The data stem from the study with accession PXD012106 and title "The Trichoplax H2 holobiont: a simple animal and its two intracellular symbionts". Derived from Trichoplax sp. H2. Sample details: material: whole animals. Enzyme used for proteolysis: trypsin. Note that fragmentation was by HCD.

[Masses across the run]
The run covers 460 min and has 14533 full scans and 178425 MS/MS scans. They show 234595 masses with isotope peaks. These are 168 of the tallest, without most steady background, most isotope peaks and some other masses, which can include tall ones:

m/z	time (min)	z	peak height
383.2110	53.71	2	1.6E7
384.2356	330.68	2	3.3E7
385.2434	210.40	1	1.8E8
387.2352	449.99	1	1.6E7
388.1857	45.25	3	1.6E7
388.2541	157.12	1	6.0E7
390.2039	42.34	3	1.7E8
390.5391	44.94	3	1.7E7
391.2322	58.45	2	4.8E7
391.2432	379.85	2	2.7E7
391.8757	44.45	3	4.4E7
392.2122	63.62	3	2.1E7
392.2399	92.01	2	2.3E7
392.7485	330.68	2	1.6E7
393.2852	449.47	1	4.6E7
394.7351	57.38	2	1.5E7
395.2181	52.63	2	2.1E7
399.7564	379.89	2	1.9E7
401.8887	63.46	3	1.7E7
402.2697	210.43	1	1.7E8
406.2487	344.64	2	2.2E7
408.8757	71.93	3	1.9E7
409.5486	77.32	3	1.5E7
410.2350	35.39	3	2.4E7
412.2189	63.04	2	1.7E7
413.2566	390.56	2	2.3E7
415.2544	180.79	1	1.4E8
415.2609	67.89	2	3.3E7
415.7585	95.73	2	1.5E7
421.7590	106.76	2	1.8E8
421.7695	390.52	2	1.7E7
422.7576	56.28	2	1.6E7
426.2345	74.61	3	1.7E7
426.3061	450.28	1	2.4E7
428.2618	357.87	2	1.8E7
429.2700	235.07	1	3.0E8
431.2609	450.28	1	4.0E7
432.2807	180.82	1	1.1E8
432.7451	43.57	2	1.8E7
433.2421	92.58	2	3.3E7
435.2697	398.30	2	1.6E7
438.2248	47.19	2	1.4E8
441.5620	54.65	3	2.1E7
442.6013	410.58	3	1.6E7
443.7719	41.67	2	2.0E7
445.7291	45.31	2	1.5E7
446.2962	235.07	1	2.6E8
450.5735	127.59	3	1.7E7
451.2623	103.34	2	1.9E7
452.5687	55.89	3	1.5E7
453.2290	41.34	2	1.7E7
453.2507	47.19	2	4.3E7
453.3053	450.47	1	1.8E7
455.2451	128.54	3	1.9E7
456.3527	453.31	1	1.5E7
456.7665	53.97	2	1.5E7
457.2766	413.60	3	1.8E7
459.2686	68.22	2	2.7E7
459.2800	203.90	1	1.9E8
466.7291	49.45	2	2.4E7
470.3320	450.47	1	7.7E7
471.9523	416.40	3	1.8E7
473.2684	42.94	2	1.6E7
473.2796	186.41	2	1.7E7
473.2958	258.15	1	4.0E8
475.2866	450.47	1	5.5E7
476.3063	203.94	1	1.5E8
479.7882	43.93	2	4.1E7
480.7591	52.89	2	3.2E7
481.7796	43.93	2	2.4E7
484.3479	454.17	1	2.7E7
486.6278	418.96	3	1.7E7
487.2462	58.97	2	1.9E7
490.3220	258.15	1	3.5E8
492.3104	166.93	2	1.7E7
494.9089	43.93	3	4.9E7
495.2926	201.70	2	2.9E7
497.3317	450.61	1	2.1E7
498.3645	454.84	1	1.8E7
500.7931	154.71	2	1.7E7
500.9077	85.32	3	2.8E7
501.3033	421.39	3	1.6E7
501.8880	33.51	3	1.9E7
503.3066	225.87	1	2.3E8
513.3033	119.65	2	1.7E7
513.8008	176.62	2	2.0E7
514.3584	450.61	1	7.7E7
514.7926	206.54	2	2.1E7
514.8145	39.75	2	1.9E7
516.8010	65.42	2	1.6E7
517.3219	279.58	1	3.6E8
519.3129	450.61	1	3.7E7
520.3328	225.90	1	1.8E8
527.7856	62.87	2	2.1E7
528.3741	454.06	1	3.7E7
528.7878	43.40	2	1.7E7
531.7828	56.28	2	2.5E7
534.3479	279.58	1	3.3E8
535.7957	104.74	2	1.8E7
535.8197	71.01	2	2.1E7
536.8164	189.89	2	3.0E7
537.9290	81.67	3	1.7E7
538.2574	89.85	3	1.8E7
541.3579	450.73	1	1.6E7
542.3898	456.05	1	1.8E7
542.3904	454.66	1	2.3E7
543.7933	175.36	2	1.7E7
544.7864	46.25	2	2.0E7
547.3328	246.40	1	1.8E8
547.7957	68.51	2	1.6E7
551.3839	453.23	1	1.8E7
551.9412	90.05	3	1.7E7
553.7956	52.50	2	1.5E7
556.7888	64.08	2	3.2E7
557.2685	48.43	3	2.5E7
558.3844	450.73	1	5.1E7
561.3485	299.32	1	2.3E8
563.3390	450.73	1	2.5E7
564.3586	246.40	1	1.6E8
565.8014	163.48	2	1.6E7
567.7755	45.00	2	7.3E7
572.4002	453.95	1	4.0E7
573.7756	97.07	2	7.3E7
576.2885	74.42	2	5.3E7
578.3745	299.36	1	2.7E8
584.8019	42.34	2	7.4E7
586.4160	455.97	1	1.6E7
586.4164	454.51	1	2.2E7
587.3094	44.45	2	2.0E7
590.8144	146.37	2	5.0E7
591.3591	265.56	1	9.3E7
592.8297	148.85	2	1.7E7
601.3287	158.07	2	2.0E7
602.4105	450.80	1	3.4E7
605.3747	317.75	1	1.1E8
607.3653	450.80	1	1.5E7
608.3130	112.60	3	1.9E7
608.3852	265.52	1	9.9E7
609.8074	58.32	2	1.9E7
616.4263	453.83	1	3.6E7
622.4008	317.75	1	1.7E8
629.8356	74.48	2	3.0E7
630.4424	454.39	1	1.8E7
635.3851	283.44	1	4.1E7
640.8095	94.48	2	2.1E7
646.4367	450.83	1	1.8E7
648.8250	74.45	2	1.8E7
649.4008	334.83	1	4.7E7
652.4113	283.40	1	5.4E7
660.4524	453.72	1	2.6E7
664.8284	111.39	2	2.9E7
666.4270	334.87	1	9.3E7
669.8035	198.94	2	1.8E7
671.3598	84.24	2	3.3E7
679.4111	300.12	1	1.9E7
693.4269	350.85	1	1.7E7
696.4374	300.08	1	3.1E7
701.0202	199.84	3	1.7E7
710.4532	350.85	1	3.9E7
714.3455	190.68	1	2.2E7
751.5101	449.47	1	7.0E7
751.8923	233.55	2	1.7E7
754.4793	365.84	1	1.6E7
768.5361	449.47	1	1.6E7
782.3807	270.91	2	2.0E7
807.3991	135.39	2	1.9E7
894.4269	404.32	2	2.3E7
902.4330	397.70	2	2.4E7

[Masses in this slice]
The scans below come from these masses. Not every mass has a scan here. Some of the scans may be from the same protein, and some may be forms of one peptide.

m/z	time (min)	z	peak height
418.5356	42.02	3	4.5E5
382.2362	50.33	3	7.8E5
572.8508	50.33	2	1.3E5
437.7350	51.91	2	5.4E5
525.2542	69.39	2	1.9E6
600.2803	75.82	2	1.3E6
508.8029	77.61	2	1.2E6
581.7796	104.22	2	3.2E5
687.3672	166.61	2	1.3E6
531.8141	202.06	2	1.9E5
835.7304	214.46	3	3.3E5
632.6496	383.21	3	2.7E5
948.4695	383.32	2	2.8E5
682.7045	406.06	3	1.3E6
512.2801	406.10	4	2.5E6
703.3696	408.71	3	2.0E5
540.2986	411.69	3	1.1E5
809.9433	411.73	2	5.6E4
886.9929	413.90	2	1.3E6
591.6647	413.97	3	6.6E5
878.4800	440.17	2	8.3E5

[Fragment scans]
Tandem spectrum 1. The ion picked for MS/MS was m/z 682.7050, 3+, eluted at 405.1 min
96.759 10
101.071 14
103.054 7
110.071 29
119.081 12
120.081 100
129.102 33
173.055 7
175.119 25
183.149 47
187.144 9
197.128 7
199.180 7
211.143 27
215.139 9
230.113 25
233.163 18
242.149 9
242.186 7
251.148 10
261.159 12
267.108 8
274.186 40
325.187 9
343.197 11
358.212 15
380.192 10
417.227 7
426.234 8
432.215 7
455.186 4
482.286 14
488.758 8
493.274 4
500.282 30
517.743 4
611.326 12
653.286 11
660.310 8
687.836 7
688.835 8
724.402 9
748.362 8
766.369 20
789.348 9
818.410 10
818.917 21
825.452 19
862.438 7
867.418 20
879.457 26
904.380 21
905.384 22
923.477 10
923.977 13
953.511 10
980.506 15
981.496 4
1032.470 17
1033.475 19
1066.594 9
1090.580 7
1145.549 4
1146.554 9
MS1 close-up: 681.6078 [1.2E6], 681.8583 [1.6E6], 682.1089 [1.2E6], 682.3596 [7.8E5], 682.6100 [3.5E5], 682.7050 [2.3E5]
Assignment: STHEIEGIILQTLEGHLR
Reliability: 99%
Protein: Band 7 domain-containing protein (TRIADDRAFT_28679, B3S497, Trichoplax adhaerens)
Ions assigned:
96.759 10 ?
101.071 14 immonium Q
103.054 7 ?
110.071 29 immonium H
119.081 12 ?
120.081 100 ?
129.102 33 ?
173.055 7 ?
175.119 25 y1
183.149 47 ?
187.144 9 ?
197.128 7 ?
199.180 7 ?
211.143 27 ?
215.139 9 ?
230.113 25 ?
233.163 18 ?
242.149 9 ?
242.186 7 ?
251.148 10 ?
261.159 12 ?
267.108 8 ?
274.186 40 ?
325.187 9 ?
343.197 11 ?
358.212 15 ?
380.192 10 ?
417.227 7 ?
426.234 8 ?
432.215 7 ?
455.186 4 b4
482.286 14 y4
488.758 8 ?
493.274 4 ?
500.282 30 ?
517.743 4 ?
611.326 12 y5
653.286 11 ?
660.310 8 ?
687.836 7 ?
688.835 8 ?
724.402 9 y6
748.362 8 ?
766.369 20 ?
789.348 9 ?
818.410 10 ?
818.917 21 ?
825.452 19 y7
862.438 7 ?
867.418 20 b8
879.457 26 ?
904.380 21 ?
905.384 22 ?
923.477 10 ?
923.977 13 ?
953.511 10 y8
980.506 15 b9
981.496 4 ?
1032.470 17 ?
1033.475 19 ?
1066.594 9 y9
1090.580 7 ?
1145.549 4 ?
1146.554 9 ?
Probably mixed in: DGTIEHLLPLFLTQLKDEC[Carbamidomethyl]PEVR, 4+, precursor 681.61. Ions: 173.055 b2, 274.186 y2, 500.282 y4, 653.286 b6, 660.310 y5, 766.369 b7, 789.348 y6, 879.457 b8, 904.380 y7, 1032.470 y8

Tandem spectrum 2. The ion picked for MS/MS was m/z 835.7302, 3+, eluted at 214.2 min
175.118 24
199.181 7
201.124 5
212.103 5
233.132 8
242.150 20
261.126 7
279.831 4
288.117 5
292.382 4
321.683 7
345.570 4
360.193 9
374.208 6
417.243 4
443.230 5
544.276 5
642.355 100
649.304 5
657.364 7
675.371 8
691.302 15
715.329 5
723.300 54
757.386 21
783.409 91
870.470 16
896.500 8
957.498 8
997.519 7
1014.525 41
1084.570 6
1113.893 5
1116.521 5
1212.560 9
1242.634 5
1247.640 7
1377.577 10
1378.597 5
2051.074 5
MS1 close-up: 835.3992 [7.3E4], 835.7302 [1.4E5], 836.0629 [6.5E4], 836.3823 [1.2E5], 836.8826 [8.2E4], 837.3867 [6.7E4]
Assignment: unidentified

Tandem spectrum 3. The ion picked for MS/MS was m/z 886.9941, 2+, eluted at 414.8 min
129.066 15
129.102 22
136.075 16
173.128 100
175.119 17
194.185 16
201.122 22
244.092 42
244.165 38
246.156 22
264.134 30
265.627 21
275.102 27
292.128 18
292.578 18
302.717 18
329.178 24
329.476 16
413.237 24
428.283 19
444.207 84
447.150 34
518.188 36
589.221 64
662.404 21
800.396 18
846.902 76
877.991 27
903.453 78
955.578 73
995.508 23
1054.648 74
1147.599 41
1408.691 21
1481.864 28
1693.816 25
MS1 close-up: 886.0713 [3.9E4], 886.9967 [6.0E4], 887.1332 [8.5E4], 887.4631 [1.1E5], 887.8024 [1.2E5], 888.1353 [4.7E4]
Assignment: QYGDAALVSLVLDALPK
Reliability: 90%
Protein: Band 7 domain-containing protein (TRIADDRAFT_28679, B3S497, Trichoplax adhaerens)
Ions assigned:
129.066 15 ?
129.102 22 y1-H2O
136.075 16 immonium Y
173.128 100 int. SL-CO
175.119 17 ?
194.185 16 ?
201.122 22 int. SL
244.092 42 int. GDA
244.165 38 y2
246.156 22 ?
264.134 30 a2
265.627 21 ?
275.102 27 b2-NH3
292.128 18 b2
292.578 18 ?
302.717 18 ?
329.178 24 ?
329.476 16 ?
413.237 24 int. LDAL
428.283 19 y4
444.207 84 ?
447.150 34 b4-NH3
518.188 36 b5-NH3
589.221 64 b6-NH3
662.404 21 ?
800.396 18 b8-H2O
846.902 76 ?
877.991 27 precursor-H2O 2+
903.453 78 ?
955.578 73 y9
995.508 23 ?
1054.648 74 y10
1147.599 41 ?
1408.691 21 ?
1481.864 28 y15
1693.816 25 ?

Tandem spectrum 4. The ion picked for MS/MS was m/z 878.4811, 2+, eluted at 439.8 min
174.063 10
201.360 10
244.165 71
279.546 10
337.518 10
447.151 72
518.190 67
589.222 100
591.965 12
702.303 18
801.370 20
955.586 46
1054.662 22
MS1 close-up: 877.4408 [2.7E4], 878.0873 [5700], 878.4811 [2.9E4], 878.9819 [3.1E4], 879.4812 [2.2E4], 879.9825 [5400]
Compared with scan 3, this peptide measures about 17.03 Da lighter. Shared peaks include that scan's y2, y9 and y10.
Assignment: [Gln->pyro-Glu]-QYGDAALVSLVLDALPK
Reliability: 90%
Protein: Band 7 domain-containing protein (TRIADDRAFT_28679, B3S497, Trichoplax adhaerens)
Ions assigned:
174.063 10 ?
201.360 10 ?
244.165 71 y2
279.546 10 ?
337.518 10 ?
447.151 72 b4
518.190 67 b5
589.222 100 b6
591.965 12 ?
702.303 18 b7
801.370 20 b8
955.586 46 y9
1054.662 22 y10

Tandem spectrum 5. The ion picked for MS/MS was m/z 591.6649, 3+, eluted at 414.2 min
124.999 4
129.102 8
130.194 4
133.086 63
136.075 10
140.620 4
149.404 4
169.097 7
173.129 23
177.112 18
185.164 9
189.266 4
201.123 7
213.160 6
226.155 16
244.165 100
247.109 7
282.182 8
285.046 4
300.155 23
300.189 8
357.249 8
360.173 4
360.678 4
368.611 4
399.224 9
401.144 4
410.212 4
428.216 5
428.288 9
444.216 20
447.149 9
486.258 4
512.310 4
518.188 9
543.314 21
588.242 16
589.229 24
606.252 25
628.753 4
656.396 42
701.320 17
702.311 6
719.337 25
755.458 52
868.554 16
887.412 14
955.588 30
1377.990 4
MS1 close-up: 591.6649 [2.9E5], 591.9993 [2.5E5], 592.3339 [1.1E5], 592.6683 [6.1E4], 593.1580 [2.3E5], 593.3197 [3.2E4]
Same neutral mass as scan 3, at another charge. Recurring here: scan 3's y2, y4 and y9.
Assignment: QYGDAALVSLVLDALPK
Reliability: 99%
Protein: Band 7 domain-containing protein (TRIADDRAFT_28679, B3S497, Trichoplax adhaerens)
Ions assigned:
124.999 4 ?
129.102 8 y1-H2O
130.194 4 ?
133.086 63 ?
136.075 10 immonium Y
140.620 4 ?
149.404 4 ?
169.097 7 ?
173.129 23 int. SL-CO
177.112 18 ?
185.164 9 int. LV-CO
189.266 4 ?
201.123 7 int. SL
213.160 6 int. LV
226.155 16 y2-H2O
244.165 100 y2
247.109 7 ?
282.182 8 int. ALP
285.046 4 ?
300.155 23 int. LDA
300.189 8 int. LVS
357.249 8 y3
360.173 4 ?
360.678 4 ?
368.611 4 ?
399.224 9 int. VLDA
401.144 4 ?
410.212 4 ?
428.216 5 ?
428.288 9 y4
444.216 20 ?
447.149 9 b4-NH3
486.258 4 ?
512.310 4 ?
518.188 9 b5-NH3
543.314 21 y5
588.242 16 b6-H2O
589.229 24 b6-NH3
606.252 25 b6
628.753 4 ?
656.396 42 y6
701.320 17 b7-H2O
702.311 6 b7-NH3
719.337 25 b7
755.458 52 y7
868.554 16 y8
887.412 14 ?
955.588 30 y9
1377.990 4 ?

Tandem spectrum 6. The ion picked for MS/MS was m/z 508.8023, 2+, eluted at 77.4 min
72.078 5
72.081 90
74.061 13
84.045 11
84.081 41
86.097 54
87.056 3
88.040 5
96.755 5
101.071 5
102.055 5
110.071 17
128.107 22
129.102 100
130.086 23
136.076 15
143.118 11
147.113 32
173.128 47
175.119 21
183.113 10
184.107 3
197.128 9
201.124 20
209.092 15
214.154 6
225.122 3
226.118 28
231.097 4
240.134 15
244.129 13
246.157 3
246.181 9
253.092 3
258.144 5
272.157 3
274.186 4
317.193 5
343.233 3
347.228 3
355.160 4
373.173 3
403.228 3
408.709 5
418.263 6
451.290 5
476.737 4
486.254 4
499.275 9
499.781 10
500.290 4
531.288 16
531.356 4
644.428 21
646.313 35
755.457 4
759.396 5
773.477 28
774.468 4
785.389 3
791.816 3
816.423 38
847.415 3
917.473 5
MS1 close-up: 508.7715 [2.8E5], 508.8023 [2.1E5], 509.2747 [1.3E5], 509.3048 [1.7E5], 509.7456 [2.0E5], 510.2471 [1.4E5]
Assignment: DKELIATVK
Reliability: 99%
Protein: Band 7 domain-containing protein (TRIADDRAFT_28679, B3S497, Trichoplax adhaerens)
Ions assigned:
72.078 5 ?
72.081 90 immonium V
74.061 13 immonium T
84.045 11 immonium E-H2O
84.081 41 immonium K-NH3
86.097 54 immonium L/I
87.056 3 ?
88.040 5 a1
96.755 5 ?
101.071 5 ?
102.055 5 immonium E
110.071 17 ?
128.107 22 ?
129.102 100 y1-H2O
130.086 23 y1-NH3
136.076 15 ?
143.118 11 ?
147.113 32 y1
173.128 47 ?
175.119 21 ?
183.113 10 ?
184.107 3 ?
197.128 9 ?
201.124 20 y4-NH3 2+
209.092 15 ?
214.154 6 ?
225.122 3 ?
226.118 28 b2-H2O
231.097 4 ?
240.134 15 ?
244.129 13 b2
246.157 3 ?
246.181 9 y2
253.092 3 ?
258.144 5 ?
272.157 3 ?
274.186 4 ?
317.193 5 ?
343.233 3 ?
347.228 3 y3
355.160 4 b3-H2O
373.173 3 b3
403.228 3 ?
408.709 5 ?
418.263 6 y4
451.290 5 y8 2+
476.737 4 ?
486.254 4 b4
499.275 9 ?
499.781 10 ?
500.290 4 precursor-NH3 2+
531.288 16 ?
531.356 4 y5
644.428 21 y6
646.313 35 ?
755.457 4 y7-H2O
759.396 5 ?
773.477 28 y7
774.468 4 ?
785.389 3 ?
791.816 3 ?
816.423 38 ?
847.415 3 ?
917.473 5 ?

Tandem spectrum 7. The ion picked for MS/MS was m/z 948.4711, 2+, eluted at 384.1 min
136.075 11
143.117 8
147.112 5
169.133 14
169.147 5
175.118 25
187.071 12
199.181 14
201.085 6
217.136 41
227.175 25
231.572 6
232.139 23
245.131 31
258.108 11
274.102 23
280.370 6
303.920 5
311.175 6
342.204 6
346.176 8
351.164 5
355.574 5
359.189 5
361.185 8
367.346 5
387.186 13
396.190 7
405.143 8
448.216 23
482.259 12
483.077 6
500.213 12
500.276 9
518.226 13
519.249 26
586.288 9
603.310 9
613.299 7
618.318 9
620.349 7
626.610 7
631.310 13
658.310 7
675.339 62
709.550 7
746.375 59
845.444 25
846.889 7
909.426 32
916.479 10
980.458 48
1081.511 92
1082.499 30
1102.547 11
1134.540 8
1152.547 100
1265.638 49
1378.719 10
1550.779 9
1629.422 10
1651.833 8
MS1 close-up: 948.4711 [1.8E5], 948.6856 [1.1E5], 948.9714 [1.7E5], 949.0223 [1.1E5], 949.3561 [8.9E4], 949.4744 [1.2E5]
Assignment: IMTGDLLATAC[Carbamidomethyl]EQFLGR
Reliability: 99%
Protein: Band 7 domain-containing protein (TRIADDRAFT_28679, B3S497, Trichoplax adhaerens)
Ions assigned:
136.075 11 ?
143.117 8 ?
147.112 5 ?
169.133 14 ?
169.147 5 ?
175.118 25 y1
187.071 12 ?
199.181 14 int. LL-CO
201.085 6 ?
217.136 41 a2
227.175 25 int. LL
231.572 6 ?
232.139 23 y2
245.131 31 b2
258.108 11 int. EQ
274.102 23 int. TGD
280.370 6 ?
303.920 5 ?
311.175 6 ?
342.204 6 int. DLL
346.176 8 b3
351.164 5 ?
355.574 5 ?
359.189 5 ?
361.185 8 ?
367.346 5 ?
387.186 13 int. TGDL
396.190 7 ?
405.143 8 int. MTGD
448.216 23 ?
482.259 12 ?
483.077 6 ?
500.213 12 b5-H2O
500.276 9 ?
518.226 13 b5
519.249 26 ?
586.288 9 ?
603.310 9 ?
613.299 7 b6-H2O
618.318 9 ?
620.349 7 y5
626.610 7 ?
631.310 13 b6
658.310 7 ?
675.339 62 ?
709.550 7 ?
746.375 59 ?
845.444 25 ?
846.889 7 ?
909.426 32 y7
916.479 10 b9
980.458 48 y8
1081.511 92 y9
1082.499 30 ?
1102.547 11 ?
1134.540 8 y10-H2O
1152.547 100 y10
1265.638 49 y11
1378.719 10 y12
1550.779 9 y14
1629.422 10 ?
1651.833 8 y15

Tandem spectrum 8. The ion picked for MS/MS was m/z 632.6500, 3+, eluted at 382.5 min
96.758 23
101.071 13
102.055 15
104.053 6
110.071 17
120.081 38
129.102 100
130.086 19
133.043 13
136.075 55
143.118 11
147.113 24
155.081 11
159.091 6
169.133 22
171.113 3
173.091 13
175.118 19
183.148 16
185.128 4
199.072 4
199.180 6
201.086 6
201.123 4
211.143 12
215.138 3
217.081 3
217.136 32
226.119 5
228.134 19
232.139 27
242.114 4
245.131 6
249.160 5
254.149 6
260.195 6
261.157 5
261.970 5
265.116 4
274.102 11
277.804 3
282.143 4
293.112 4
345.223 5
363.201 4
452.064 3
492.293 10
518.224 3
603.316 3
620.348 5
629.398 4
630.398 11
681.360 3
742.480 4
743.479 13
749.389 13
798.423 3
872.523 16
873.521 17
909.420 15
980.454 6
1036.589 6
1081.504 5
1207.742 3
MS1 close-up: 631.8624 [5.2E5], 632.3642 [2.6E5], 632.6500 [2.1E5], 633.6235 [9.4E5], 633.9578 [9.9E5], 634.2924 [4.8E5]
The same neutral mass as scan 7, at another charge, but 2 min earlier. The peaks in common include that scan's b2, b5, y1, y2, y5, y7, y8 and y9.
Assignment: IMTGDLLATAC[Carbamidomethyl]EQFLGR
Reliability: 99%
Protein: Band 7 domain-containing protein (TRIADDRAFT_28679, B3S497, Trichoplax adhaerens)
Ions assigned:
96.758 23 ?
101.071 13 immonium Q
102.055 15 immonium E
104.053 6 immonium M
110.071 17 ?
120.081 38 immonium F
129.102 100 ?
130.086 19 ?
133.043 13 immonium C(cam)
136.075 55 ?
143.118 11 ?
147.113 24 ?
155.081 11 ?
159.091 6 ?
169.133 22 ?
171.113 3 ?
173.091 13 ?
175.118 19 y1
183.148 16 ?
185.128 4 ?
199.072 4 ?
199.180 6 ?
201.086 6 ?
201.123 4 ?
211.143 12 ?
215.138 3 ?
217.081 3 ?
217.136 32 a2
226.119 5 ?
228.134 19 ?
232.139 27 y2
242.114 4 ?
245.131 6 b2
249.160 5 ?
254.149 6 ?
260.195 6 ?
261.157 5 ?
261.970 5 ?
265.116 4 ?
274.102 11 int. TGD
277.804 3 ?
282.143 4 ?
293.112 4 ?
345.223 5 y3
363.201 4 ?
452.064 3 ?
492.293 10 y4
518.224 3 b5
603.316 3 y5-NH3
620.348 5 y5
629.398 4 ?
630.398 11 ?
681.360 3 ?
742.480 4 ?
743.479 13 ?
749.389 13 y6
798.423 3 ?
872.523 16 ?
873.521 17 ?
909.420 15 y7
980.454 6 y8
1036.589 6 ?
1081.504 5 y9
1207.742 3 ?

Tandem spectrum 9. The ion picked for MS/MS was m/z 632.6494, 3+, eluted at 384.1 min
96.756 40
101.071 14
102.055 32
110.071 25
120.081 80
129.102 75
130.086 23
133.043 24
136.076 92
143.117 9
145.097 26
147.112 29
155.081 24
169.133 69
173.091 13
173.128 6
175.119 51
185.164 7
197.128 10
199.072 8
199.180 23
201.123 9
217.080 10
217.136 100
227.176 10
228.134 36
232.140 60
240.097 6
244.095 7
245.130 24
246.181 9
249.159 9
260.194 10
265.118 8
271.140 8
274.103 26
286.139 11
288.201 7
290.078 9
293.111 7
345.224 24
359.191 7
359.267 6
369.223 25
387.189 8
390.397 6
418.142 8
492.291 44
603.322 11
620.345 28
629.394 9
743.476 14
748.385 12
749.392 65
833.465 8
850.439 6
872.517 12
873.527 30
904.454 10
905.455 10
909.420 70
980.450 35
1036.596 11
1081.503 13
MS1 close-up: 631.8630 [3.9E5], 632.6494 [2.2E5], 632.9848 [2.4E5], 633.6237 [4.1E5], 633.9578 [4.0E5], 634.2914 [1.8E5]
The same neutral mass as scan 7, at another charge and at about the same time. The peaks in common include that scan's b2, y1, y2, y5, y7, y8 and y9.
Assignment: IMTGDLLATAC[Carbamidomethyl]EQFLGR
Reliability: 99%
Protein: Band 7 domain-containing protein (TRIADDRAFT_28679, B3S497, Trichoplax adhaerens)
Ions assigned:
96.756 40 ?
101.071 14 immonium Q
102.055 32 immonium E
110.071 25 ?
120.081 80 immonium F
129.102 75 ?
130.086 23 ?
133.043 24 immonium C(cam)
136.076 92 ?
143.117 9 ?
145.097 26 ?
147.112 29 ?
155.081 24 ?
169.133 69 ?
173.091 13 ?
173.128 6 ?
175.119 51 y1
185.164 7 ?
197.128 10 ?
199.072 8 ?
199.180 23 ?
201.123 9 ?
217.080 10 ?
217.136 100 a2
227.176 10 ?
228.134 36 ?
232.140 60 y2
240.097 6 ?
244.095 7 ?
245.130 24 b2
246.181 9 ?
249.159 9 ?
260.194 10 ?
265.118 8 ?
271.140 8 ?
274.103 26 int. TGD
286.139 11 int. GDL
288.201 7 ?
290.078 9 ?
293.111 7 ?
345.224 24 y3
359.191 7 ?
359.267 6 ?
369.223 25 ?
387.189 8 ?
390.397 6 ?
418.142 8 ?
492.291 44 y4
603.322 11 y5-NH3
620.345 28 y5
629.394 9 ?
743.476 14 ?
748.385 12 ?
749.392 65 y6
833.465 8 ?
850.439 6 ?
872.517 12 ?
873.527 30 ?
904.454 10 ?
905.455 10 ?
909.420 70 y7
980.450 35 y8
1036.596 11 ?
1081.503 13 y9

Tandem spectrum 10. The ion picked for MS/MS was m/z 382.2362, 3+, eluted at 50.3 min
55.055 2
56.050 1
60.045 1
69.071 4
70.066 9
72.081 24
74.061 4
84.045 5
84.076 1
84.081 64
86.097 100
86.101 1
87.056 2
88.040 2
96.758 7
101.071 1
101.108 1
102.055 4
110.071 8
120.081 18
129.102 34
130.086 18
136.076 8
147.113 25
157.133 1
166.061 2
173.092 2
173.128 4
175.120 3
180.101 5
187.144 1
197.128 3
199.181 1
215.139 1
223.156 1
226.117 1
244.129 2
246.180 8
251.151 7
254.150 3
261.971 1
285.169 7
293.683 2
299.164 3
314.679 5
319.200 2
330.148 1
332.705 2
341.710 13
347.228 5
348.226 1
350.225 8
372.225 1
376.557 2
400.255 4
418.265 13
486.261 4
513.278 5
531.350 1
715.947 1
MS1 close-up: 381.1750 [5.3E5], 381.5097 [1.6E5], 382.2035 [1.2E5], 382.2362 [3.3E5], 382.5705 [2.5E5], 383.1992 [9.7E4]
Against scan 6, the neutral mass is about 128.10 Da heavier. The peaks in common include scan 6's y1, y2, y3, y4 and y5. Moved by the same mass: scan 6's b2 to 372.225 (b3 here).
Assignment: KDKELIATVK
Reliability: 99%
Protein: Band 7 domain-containing protein (TRIADDRAFT_28679, B3S497, Trichoplax adhaerens)
Ions assigned:
55.055 2 ?
56.050 1 ?
60.045 1 ?
69.071 4 ?
70.066 9 ?
72.081 24 immonium V
74.061 4 y1 2+
84.045 5 immonium E-H2O
84.076 1 ?
84.081 64 immonium K-NH3
86.097 100 immonium L/I
86.101 1 ?
87.056 2 ?
88.040 2 immonium D
96.758 7 ?
101.071 1 ?
101.108 1 a1
102.055 4 immonium E
110.071 8 ?
120.081 18 ?
129.102 34 y1-H2O
130.086 18 y1-NH3
136.076 8 ?
147.113 25 y1
157.133 1 ?
166.061 2 ?
173.092 2 int. AT
173.128 4 ?
175.120 3 ?
180.101 5 ?
187.144 1 ?
197.128 3 ?
199.181 1 ?
215.139 1 ?
223.156 1 ?
226.117 1 b2-H2O
244.129 2 b2
246.180 8 y2
251.151 7 ?
254.150 3 ?
261.971 1 ?
285.169 7 ?
293.683 2 ?
299.164 3 b5-NH3 2+
314.679 5 ?
319.200 2 ?
330.148 1 ?
332.705 2 ?
341.710 13 ?
347.228 5 y3
348.226 1 ?
350.225 8 ?
372.225 1 b3
376.557 2 precursor-NH3 3+
400.255 4 y4-H2O
418.265 13 y4
486.261 4 ?
513.278 5 ?
531.350 1 y5
715.947 1 ?

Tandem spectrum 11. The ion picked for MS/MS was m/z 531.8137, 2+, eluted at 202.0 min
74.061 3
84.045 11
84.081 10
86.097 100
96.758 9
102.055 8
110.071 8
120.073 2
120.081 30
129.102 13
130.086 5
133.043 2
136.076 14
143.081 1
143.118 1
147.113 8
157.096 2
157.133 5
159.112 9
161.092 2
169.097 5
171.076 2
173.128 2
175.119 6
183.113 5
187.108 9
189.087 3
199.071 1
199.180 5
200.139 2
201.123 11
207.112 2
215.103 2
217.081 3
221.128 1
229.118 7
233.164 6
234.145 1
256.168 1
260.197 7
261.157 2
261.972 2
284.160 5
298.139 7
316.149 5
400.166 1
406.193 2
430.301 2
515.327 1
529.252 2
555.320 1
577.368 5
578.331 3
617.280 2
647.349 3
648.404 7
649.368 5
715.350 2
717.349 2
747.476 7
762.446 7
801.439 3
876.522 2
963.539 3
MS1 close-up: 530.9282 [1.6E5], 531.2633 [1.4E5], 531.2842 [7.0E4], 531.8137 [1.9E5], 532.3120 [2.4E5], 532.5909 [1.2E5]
Assignment: VSEVAFGIIK
Reliability: 99%
Protein: BTB domain-containing protein (TRIADDRAFT_58027, B3S2H5, Trichoplax adhaerens)
Ions assigned:
74.061 3 ?
84.045 11 immonium E-H2O
84.081 10 immonium K-NH3
86.097 100 immonium L/I
96.758 9 ?
102.055 8 immonium E
110.071 8 ?
120.073 2 ?
120.081 30 immonium F
129.102 13 y1-H2O
130.086 5 y1-NH3
133.043 2 ?
136.076 14 ?
143.081 1 ?
143.118 1 ?
147.113 8 y1
157.096 2 ?
157.133 5 ?
159.112 9 a2
161.092 2 ?
169.097 5 b2-H2O
171.076 2 ?
173.128 2 ?
175.119 6 ?
183.113 5 ?
187.108 9 b2
189.087 3 ?
199.071 1 int. SE-H2O
199.180 5 ?
200.139 2 ?
201.123 11 int. EV-CO
207.112 2 ?
215.103 2 ?
217.081 3 int. SE
221.128 1 ?
229.118 7 int. EV
233.164 6 ?
234.145 1 ?
256.168 1 ?
260.197 7 y2
261.157 2 ?
261.972 2 ?
284.160 5 ?
298.139 7 b3-H2O
316.149 5 b3
400.166 1 ?
406.193 2 ?
430.301 2 y4
515.327 1 ?
529.252 2 ?
555.320 1 ?
577.368 5 y5
578.331 3 ?
617.280 2 ?
647.349 3 ?
648.404 7 y6
649.368 5 ?
715.350 2 ?
717.349 2 ?
747.476 7 y7
762.446 7 ?
801.439 3 ?
876.522 2 y8
963.539 3 y9
Probably mixed in: STIIAFAVGGK, 2+, precursor 532.31. Ions: 189.087 b2, 261.157 y3, 578.331 y6, 649.368 y7, 762.446 y8

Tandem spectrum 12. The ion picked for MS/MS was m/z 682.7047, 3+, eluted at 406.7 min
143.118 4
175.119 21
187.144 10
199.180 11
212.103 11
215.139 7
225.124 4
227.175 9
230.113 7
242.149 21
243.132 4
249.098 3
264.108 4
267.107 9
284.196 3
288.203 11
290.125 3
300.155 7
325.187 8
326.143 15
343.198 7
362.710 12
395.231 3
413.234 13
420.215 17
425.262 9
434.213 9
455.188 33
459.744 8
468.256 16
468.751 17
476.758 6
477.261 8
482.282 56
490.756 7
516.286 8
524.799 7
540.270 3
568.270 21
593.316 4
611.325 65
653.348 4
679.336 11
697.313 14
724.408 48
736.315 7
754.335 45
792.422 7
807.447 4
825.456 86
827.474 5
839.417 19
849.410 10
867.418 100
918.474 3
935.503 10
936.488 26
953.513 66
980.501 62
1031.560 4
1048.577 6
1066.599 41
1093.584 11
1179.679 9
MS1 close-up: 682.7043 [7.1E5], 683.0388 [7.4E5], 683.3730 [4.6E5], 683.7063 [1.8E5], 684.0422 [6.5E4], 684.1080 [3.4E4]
The same precursor as scan 1, but 2 min later. The peaks in common include that scan's b9, y1, y4, y5, y6, y7, y8 and y9.
Assignment: STHEIEGIILQTLEGHLR
Reliability: 99%
Protein: Band 7 domain-containing protein (TRIADDRAFT_28679, B3S497, Trichoplax adhaerens)
Ions assigned:
143.118 4 ?
175.119 21 y1
187.144 10 int. TL-CO
199.180 11 int. II-CO
212.103 11 int. QT-H2O
215.139 7 int. TL
225.124 4 int. EI-H2O
227.175 9 int. II
230.113 7 int. QT
242.149 21 int. LQ
243.132 4 int. EI
249.098 3 int. HE-H2O
264.108 4 ?
267.107 9 int. HE
284.196 3 int. GII
288.203 11 y2
290.125 3 ?
300.155 7 int. IEG
325.187 8 int. LQT-H2O
326.143 15 b3
343.198 7 int. LQT
362.710 12 y6 2+
395.231 3 ?
413.234 13 y7 2+
420.215 17 ?
425.262 9 y3
434.213 9 b8 2+
455.188 33 b4
459.744 8 ?
468.256 16 y8-H2O 2+
468.751 17 y8-NH3 2+
476.758 6 ?
477.261 8 y8 2+
482.282 56 y4
490.756 7 b9 2+
516.286 8 ?
524.799 7 y9-H2O 2+
540.270 3 ?
568.270 21 b5
593.316 4 y5-H2O
611.325 65 y5
653.348 4 ?
679.336 11 ?
697.313 14 b6
724.408 48 y6
736.315 7 ?
754.335 45 b7
792.422 7 ?
807.447 4 y7-H2O
825.456 86 y7
827.474 5 ?
839.417 19 ?
849.410 10 b8-H2O
867.418 100 b8
918.474 3 ?
935.503 10 y8-H2O
936.488 26 b17 2+
953.513 66 y8
980.501 62 b9
1031.560 4 ?
1048.577 6 ?
1066.599 41 y9
1093.584 11 b10
1179.679 9 y10

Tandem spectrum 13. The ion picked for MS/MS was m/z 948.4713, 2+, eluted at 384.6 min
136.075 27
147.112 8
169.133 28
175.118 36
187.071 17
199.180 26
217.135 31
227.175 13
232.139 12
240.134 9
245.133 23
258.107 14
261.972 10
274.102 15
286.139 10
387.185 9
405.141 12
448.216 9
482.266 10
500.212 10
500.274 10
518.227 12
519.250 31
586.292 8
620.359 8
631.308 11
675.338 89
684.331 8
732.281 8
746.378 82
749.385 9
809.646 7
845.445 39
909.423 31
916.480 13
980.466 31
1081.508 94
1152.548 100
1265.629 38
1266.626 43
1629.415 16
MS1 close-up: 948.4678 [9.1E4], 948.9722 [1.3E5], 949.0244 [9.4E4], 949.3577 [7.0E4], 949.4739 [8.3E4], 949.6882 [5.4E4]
Same neutral mass as scan 8, at another charge, but 2 min later. The peaks in common include scan 8's b5, y1, y2, y5, y6, y7, y8 and y9.
Assignment: IMTGDLLATAC[Carbamidomethyl]EQFLGR
Reliability: 99%
Protein: Band 7 domain-containing protein (TRIADDRAFT_28679, B3S497, Trichoplax adhaerens)
Ions assigned:
136.075 27 ?
147.112 8 ?
169.133 28 ?
175.118 36 y1
187.071 17 ?
199.180 26 int. LL-CO
217.135 31 a2
227.175 13 int. LL
232.139 12 y2
240.134 9 ?
245.133 23 b2
258.107 14 int. EQ
261.972 10 ?
274.102 15 int. TGD
286.139 10 int. GDL
387.185 9 int. TGDL
405.141 12 int. MTGD
448.216 9 ?
482.266 10 ?
500.212 10 b5-H2O
500.274 10 ?
518.227 12 b5
519.250 31 ?
586.292 8 ?
620.359 8 y5
631.308 11 b6
675.338 89 ?
684.331 8 ?
732.281 8 ?
746.378 82 ?
749.385 9 y6
809.646 7 ?
845.445 39 ?
909.423 31 y7
916.480 13 b9
980.466 31 y8
1081.508 94 y9
1152.548 100 y10
1265.629 38 y11
1266.626 43 y11 13C
1629.415 16 ?

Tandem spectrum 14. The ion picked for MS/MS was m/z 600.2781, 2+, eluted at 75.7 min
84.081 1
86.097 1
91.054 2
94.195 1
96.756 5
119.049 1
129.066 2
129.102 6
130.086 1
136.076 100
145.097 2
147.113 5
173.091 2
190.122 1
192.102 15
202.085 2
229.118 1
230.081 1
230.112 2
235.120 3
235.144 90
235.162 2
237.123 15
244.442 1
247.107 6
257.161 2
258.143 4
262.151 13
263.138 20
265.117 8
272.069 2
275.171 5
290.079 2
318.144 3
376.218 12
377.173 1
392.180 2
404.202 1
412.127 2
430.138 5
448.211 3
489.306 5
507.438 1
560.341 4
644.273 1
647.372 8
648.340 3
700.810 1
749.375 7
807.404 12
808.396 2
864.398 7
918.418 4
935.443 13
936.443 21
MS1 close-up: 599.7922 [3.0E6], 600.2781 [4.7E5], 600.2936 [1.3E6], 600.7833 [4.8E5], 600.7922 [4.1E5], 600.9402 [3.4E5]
Assignment: YTADTSIADSR
Reliability: 99%
Protein: Band 7 domain-containing protein (TRIADDRAFT_28679, B3S497, Trichoplax adhaerens)
Ions assigned:
84.081 1 ?
86.097 1 immonium L/I
91.054 2 ?
94.195 1 ?
96.756 5 ?
119.049 1 ?
129.066 2 ?
129.102 6 ?
130.086 1 ?
136.076 100 immonium Y
145.097 2 int. TA-CO
147.113 5 ?
173.091 2 int. TA
190.122 1 ?
192.102 15 ?
202.085 2 ?
229.118 1 ?
230.081 1 ?
230.112 2 ?
235.120 3 ?
235.144 90 ?
235.162 2 ?
237.123 15 a2
244.442 1 ?
247.107 6 b2-H2O
257.161 2 ?
258.143 4 ?
262.151 13 y2
263.138 20 ?
265.117 8 b2
272.069 2 ?
275.171 5 ?
290.079 2 ?
318.144 3 b3-H2O
376.218 12 ?
377.173 1 y3
392.180 2 ?
404.202 1 ?
412.127 2 ?
430.138 5 ?
448.211 3 y4
489.306 5 ?
507.438 1 ?
560.341 4 ?
644.273 1 ?
647.372 8 ?
648.340 3 y6
700.810 1 ?
749.375 7 y7
807.404 12 ?
808.396 2 ?
864.398 7 y8
918.418 4 y9-NH3
935.443 13 y9
936.443 21 ?
Probably mixed in: YVEC[Carbamidomethyl]SALTQK, 2+, precursor 599.79. Ions: 147.113 y1, 263.138 b2, 275.171 y2, 376.218 y3, 392.180 b3, 560.341 y5, 647.372 y6, 807.404 y7, 936.443 y8

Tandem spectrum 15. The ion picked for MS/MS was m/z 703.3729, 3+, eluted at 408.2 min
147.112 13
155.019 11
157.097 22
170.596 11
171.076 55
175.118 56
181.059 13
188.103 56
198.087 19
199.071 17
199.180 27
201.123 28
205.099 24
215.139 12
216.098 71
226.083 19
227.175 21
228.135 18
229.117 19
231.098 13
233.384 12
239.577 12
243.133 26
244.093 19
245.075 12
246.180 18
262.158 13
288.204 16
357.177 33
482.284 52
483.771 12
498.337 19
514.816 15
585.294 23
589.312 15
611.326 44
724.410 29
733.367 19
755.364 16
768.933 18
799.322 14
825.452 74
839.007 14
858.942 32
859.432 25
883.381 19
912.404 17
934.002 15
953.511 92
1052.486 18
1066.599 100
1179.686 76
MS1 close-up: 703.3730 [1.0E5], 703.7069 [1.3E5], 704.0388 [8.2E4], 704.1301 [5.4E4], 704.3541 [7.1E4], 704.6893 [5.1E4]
Assignment: NTEDIENIILQTLEGHLR
Reliability: 99%
Protein: a variant or close relative of Band 7 domain-containing protein (TRIADDRAFT_28679, B3S497, Trichoplax adhaerens)
Ions assigned:
147.112 13 ?
155.019 11 ?
157.097 22 ?
170.596 11 ?
171.076 55 ?
175.118 56 y1
181.059 13 ?
188.103 56 a2
198.087 19 b2-H2O
199.071 17 b2-NH3
199.180 27 int. II-CO
201.123 28 int. DI-CO
205.099 24 ?
215.139 12 int. TL
216.098 71 b2
226.083 19 int. EN-H2O
227.175 21 int. II
228.135 18 int. NI
229.117 19 int. DI
231.098 13 int. TE
233.384 12 ?
239.577 12 ?
243.133 26 int. IE
244.093 19 int. EN
245.075 12 int. ED
246.180 18 ?
262.158 13 ?
288.204 16 y2
357.177 33 int. IEN
482.284 52 y4
483.771 12 ?
498.337 19 ?
514.816 15 ?
585.294 23 ?
589.312 15 ?
611.326 44 y5
724.410 29 y6
733.367 19 ?
755.364 16 ?
768.933 18 ?
799.322 14 b7-NH3
825.452 74 y7
839.007 14 ?
858.942 32 ?
859.432 25 ?
883.381 19 ?
912.404 17 b8-NH3
934.002 15 ?
953.511 92 y8
1052.486 18 ?
1066.599 100 y9
1179.686 76 y10

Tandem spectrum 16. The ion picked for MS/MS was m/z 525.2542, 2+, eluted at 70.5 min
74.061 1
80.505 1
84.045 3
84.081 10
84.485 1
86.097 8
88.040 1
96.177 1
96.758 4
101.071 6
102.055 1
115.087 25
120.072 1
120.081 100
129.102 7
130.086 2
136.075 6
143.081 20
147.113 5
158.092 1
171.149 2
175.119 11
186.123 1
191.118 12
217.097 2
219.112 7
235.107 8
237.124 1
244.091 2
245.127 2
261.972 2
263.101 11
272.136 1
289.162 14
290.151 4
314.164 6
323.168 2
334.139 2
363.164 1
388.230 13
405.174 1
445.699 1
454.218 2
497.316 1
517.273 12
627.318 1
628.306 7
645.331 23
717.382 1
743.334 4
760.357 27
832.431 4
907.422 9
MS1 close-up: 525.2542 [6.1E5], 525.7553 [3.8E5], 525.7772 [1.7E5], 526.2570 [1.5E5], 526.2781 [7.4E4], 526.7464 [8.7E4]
Assignment: AAFDQEVNR
Reliability: 99%
Protein: Band 7 domain-containing protein (TRIADDRAFT_28679, B3S497, Trichoplax adhaerens)
Ions assigned:
74.061 1 ?
80.505 1 ?
84.045 3 immonium E-H2O
84.081 10 ?
84.485 1 ?
86.097 8 ?
88.040 1 immonium D
96.177 1 ?
96.758 4 ?
101.071 6 immonium Q
102.055 1 immonium E
115.087 25 a2
120.072 1 ?
120.081 100 immonium F
129.102 7 ?
130.086 2 ?
136.075 6 ?
143.081 20 b2
147.113 5 ?
158.092 1 y1-NH3
171.149 2 ?
175.119 11 y1
186.123 1 ?
191.118 12 int. AF-CO
217.097 2 ?
219.112 7 int. AF
235.107 8 int. FD-CO
237.124 1 ?
244.091 2 int. DQ
245.127 2 ?
261.972 2 ?
263.101 11 int. FD
272.136 1 b3-H2O
289.162 14 y2
290.151 4 b3
314.164 6 y5-H2O 2+
323.168 2 y5 2+
334.139 2 int. AFD
363.164 1 ?
388.230 13 y3
405.174 1 b4
445.699 1 y7-NH3 2+
454.218 2 y7 2+
497.316 1 ?
517.273 12 y4
627.318 1 y5-H2O
628.306 7 y5-NH3
645.331 23 y5
717.382 1 ?
743.334 4 b7-H2O
760.357 27 y6
832.431 4 ?
907.422 9 y7

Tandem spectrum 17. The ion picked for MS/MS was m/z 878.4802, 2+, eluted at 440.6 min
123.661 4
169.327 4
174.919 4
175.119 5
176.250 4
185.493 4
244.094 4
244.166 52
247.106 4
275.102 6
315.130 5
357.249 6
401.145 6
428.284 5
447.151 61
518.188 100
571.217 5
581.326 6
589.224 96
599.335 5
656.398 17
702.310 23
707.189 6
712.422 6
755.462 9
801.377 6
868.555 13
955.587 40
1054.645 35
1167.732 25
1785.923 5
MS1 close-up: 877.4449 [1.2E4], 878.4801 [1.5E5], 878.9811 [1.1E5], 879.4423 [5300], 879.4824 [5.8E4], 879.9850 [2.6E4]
The same precursor as scan 4. The peaks in common include that scan's b4, b5, b6, b7, b8, y2, y9 and y10.
Assignment: [Gln->pyro-Glu]-QYGDAALVSLVLDALPK
Reliability: 99%
Protein: Band 7 domain-containing protein (TRIADDRAFT_28679, B3S497, Trichoplax adhaerens)
Ions assigned:
123.661 4 ?
169.327 4 ?
174.919 4 ?
175.119 5 ?
176.250 4 ?
185.493 4 ?
244.094 4 int. GDA
244.166 52 y2
247.106 4 a2
275.102 6 b2
315.130 5 int. GDAA
357.249 6 y3
401.145 6 ?
428.284 5 y4
447.151 61 b4
518.188 100 b5
571.217 5 b6-H2O
581.326 6 ?
589.224 96 b6
599.335 5 ?
656.398 17 y6
702.310 23 b7
707.189 6 ?
712.422 6 ?
755.462 9 y7
801.377 6 b8
868.555 13 y8
955.587 40 y9
1054.645 35 y10
1167.732 25 y11
1785.923 5 ?

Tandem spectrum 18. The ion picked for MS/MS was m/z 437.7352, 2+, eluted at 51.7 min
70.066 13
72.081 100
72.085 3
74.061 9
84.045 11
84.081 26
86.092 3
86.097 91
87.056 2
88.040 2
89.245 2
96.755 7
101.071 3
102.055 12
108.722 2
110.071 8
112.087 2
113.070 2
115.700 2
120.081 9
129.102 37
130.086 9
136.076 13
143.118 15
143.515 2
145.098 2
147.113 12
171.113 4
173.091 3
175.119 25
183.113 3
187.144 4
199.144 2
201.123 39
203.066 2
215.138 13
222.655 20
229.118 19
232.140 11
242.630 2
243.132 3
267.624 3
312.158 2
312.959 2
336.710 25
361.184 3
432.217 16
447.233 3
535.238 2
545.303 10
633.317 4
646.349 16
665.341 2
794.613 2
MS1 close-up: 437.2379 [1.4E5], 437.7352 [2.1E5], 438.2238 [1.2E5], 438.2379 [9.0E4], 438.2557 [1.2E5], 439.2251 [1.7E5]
Assignment: VETIAEGR
Reliability: 50%
Not ruled out: VETLAEGR, probability 50%
Protein: Band 7 domain-containing protein (TRIADDRAFT_28679, B3S497, Trichoplax adhaerens)
Ions assigned (first sequence):
70.066 13 ?
72.081 100 immonium V
72.085 3 ?
74.061 9 immonium T
84.045 11 immonium E-H2O
84.081 26 ?
86.092 3 ?
86.097 91 immonium L/I
87.056 2 ?
88.040 2 ?
89.245 2 ?
96.755 7 ?
101.071 3 ?
102.055 12 immonium E
108.722 2 ?
110.071 8 ?
112.087 2 immonium R-NH3
113.070 2 ?
115.700 2 ?
120.081 9 ?
129.102 37 ?
130.086 9 ?
136.076 13 ?
143.118 15 ?
143.515 2 ?
145.098 2 ?
147.113 12 ?
171.113 4 ?
173.091 3 ?
175.119 25 y1
183.113 3 ?
187.144 4 int. TI-CO
199.144 2 ?
201.123 39 a2
203.066 2 ?
215.138 13 int. TI
222.655 20 ?
229.118 19 b2
232.140 11 y2
242.630 2 ?
243.132 3 ?
267.624 3 ?
312.158 2 b3-H2O
312.959 2 ?
336.710 25 ?
361.184 3 y3
432.217 16 y4
447.233 3 ?
535.238 2 ?
545.303 10 y5
633.317 4 ?
646.349 16 y6
665.341 2 ?
794.613 2 ?

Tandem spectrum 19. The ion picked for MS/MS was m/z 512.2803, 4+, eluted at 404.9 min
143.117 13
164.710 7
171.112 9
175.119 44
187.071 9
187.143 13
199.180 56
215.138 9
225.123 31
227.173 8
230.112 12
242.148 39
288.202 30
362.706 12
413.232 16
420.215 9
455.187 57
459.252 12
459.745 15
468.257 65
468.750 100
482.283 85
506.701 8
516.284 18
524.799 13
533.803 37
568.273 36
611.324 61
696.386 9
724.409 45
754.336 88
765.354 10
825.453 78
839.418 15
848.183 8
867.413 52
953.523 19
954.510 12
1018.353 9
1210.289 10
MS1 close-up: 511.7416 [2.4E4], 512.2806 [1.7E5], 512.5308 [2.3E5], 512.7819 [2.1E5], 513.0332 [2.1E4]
Same neutral mass as scan 12, in a different charge state, but 2 min earlier. Recurring here: scan 12's y2, y4, y5, y6, y6 2+, y7, y7 2+ and y8.
Assignment: STHEIEGIILQTLEGHLR
Reliability: 99%
Protein: Band 7 domain-containing protein (TRIADDRAFT_28679, B3S497, Trichoplax adhaerens)
Ions assigned:
143.117 13 int. GI-CO
164.710 7 ?
171.112 9 int. GI
175.119 44 y1
187.071 9 int. EG
187.143 13 int. TL-CO
199.180 56 int. II-CO
215.138 9 int. TL
225.123 31 ?
227.173 8 int. II
230.112 12 int. QT
242.148 39 int. LQ
288.202 30 y2
362.706 12 y6 2+
413.232 16 y7 2+
420.215 9 ?
455.187 57 b4
459.252 12 ?
459.745 15 ?
468.257 65 y8-H2O 2+
468.750 100 y8-NH3 2+
482.283 85 y4
506.701 8 ?
516.284 18 ?
524.799 13 y9-H2O 2+
533.803 37 y9 2+
568.273 36 b5
611.324 61 y5
696.386 9 ?
724.409 45 y6
754.336 88 b7
765.354 10 ?
825.453 78 y7
839.418 15 ?
848.183 8 ?
867.413 52 b8
953.523 19 y8
954.510 12 ?
1018.353 9 ?
1210.289 10 ?

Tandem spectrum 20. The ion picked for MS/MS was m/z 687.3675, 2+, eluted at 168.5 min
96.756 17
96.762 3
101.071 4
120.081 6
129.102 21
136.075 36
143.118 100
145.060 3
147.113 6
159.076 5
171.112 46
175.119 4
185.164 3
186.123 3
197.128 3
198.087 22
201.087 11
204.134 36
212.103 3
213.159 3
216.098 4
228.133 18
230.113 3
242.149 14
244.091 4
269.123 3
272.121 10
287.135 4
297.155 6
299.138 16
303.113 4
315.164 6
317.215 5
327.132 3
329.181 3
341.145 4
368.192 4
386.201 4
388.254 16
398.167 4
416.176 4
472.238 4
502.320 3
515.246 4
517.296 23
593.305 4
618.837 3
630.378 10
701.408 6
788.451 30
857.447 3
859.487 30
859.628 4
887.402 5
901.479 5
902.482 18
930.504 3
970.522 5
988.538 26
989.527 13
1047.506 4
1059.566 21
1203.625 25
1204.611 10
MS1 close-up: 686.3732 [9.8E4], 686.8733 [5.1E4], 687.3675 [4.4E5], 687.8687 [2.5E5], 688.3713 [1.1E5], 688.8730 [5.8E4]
Assignment: AVGSAEASAIEAIGK
Reliability: 99%
Protein: Band 7 domain-containing protein (TRIADDRAFT_28679, B3S497, Trichoplax adhaerens)
Ions assigned:
96.756 17 ?
96.762 3 ?
101.071 4 ?
120.081 6 ?
129.102 21 y1-H2O
136.075 36 ?
143.118 100 a2
145.060 3 int. GS
147.113 6 y1
159.076 5 int. SA
171.112 46 b2
175.119 4 ?
185.164 3 ?
186.123 3 y2-H2O
197.128 3 ?
198.087 22 int. GSA-H2O
201.087 11 int. AE
204.134 36 y2
212.103 3 int. ASA-H2O
213.159 3 ?
216.098 4 int. GSA
228.133 18 b3
230.113 3 int. ASA
242.149 14 int. AIG
244.091 4 ?
269.123 3 ?
272.121 10 int. AEA
287.135 4 ?
297.155 6 b4-H2O
299.138 16 ?
303.113 4 ?
315.164 6 b4
317.215 5 y3
327.132 3 ?
329.181 3 ?
341.145 4 ?
368.192 4 b5-H2O
386.201 4 b5
388.254 16 y4
398.167 4 ?
416.176 4 ?
472.238 4 ?
502.320 3 ?
515.246 4 b6
517.296 23 y5
593.305 4 y13-H2O 2+
618.837 3 ?
630.378 10 y6
701.408 6 y7
788.451 30 y8
857.447 3 b10
859.487 30 y9
859.628 4 ?
887.402 5 ?
901.479 5 ?
902.482 18 ?
930.504 3 ?
970.522 5 y10-H2O
988.538 26 y10
989.527 13 ?
1047.506 4 ?
1059.566 21 y11
1203.625 25 y13
1204.611 10 ?

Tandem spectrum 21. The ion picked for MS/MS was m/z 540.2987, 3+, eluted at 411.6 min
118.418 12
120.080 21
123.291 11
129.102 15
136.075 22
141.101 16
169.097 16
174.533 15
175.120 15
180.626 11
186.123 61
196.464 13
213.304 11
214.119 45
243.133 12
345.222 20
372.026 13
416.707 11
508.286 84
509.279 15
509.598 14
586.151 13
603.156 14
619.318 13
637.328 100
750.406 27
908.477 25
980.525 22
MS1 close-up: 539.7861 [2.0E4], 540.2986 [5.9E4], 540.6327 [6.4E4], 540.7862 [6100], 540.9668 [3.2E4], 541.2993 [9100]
Assignment: NVVDVLASAIEYGLR
Reliability: 99%
Protein: BTB domain-containing protein (TRIADDRAFT_58027, B3S2H5, Trichoplax adhaerens)
Ions assigned:
118.418 12 ?
120.080 21 ?
123.291 11 ?
129.102 15 ?
136.075 22 immonium Y
141.101 16 ?
169.097 16 ?
174.533 15 ?
175.120 15 y1
180.626 11 ?
186.123 61 a2
196.464 13 ?
213.304 11 ?
214.119 45 b2
243.133 12 int. IE
345.222 20 y3
372.026 13 ?
416.707 11 ?
508.286 84 y4
509.279 15 b5-H2O
509.598 14 ?
586.151 13 ?
603.156 14 ?
619.318 13 y5-H2O
637.328 100 y5
750.406 27 y6
908.477 25 y8
980.525 22 ?

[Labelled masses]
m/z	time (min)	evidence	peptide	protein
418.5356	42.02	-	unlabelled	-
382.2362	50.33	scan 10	KDKELIATVK	Band 7 domain-containing protein (B3S497)
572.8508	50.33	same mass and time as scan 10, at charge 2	KDKELIATVK	Band 7 domain-containing protein (B3S497)
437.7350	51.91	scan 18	VETIAEGR (I or L uncertain)	Band 7 domain-containing protein (B3S497)
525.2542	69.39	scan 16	AAFDQEVNR	Band 7 domain-containing protein (B3S497)
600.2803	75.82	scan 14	YTADTSIADSR	Band 7 domain-containing protein (B3S497)
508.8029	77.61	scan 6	DKELIATVK	Band 7 domain-containing protein (B3S497)
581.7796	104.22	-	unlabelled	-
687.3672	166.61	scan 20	AVGSAEASAIEAIGK	Band 7 domain-containing protein (B3S497)
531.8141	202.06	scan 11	VSEVAFGIIK	BTB domain-containing protein (B3S2H5)
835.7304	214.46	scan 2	unlabelled	-
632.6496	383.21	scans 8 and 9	IMTGDLLATAC[Carbamidomethyl]EQFLGR	Band 7 domain-containing protein (B3S497)
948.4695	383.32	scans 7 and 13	IMTGDLLATAC[Carbamidomethyl]EQFLGR	Band 7 domain-containing protein (B3S497)
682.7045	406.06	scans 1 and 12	STHEIEGIILQTLEGHLR	Band 7 domain-containing protein (B3S497)
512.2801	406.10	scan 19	STHEIEGIILQTLEGHLR	Band 7 domain-containing protein (B3S497)
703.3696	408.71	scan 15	NTEDIENIILQTLEGHLR	a variant or close relative of Band 7 domain-containing protein (B3S497)
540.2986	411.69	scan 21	NVVDVLASAIEYGLR	BTB domain-containing protein (B3S2H5)
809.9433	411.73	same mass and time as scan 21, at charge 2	NVVDVLASAIEYGLR	BTB domain-containing protein (B3S2H5)
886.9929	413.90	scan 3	QYGDAALVSLVLDALPK	Band 7 domain-containing protein (B3S497)
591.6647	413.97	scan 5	QYGDAALVSLVLDALPK	Band 7 domain-containing protein (B3S497)
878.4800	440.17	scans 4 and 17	[Gln->pyro-Glu]-QYGDAALVSLVLDALPK	Band 7 domain-containing protein (B3S497)

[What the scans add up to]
- Scans 1, 3, 4, 5, 6, 7, 8, 9, 10, 12, 13, 14, 15, 16, 17, 18, 19 and 20: 10 peptides of Band 7 domain-containing protein (TRIADDRAFT_28679, B3S497, Trichoplax adhaerens) or of its close relatives.
- Scans 11 and 21: 2 peptides of BTB domain-containing protein (TRIADDRAFT_58027, B3S2H5, Trichoplax adhaerens). These scans cover residues 108-122 and 220-229 of its 291 residues.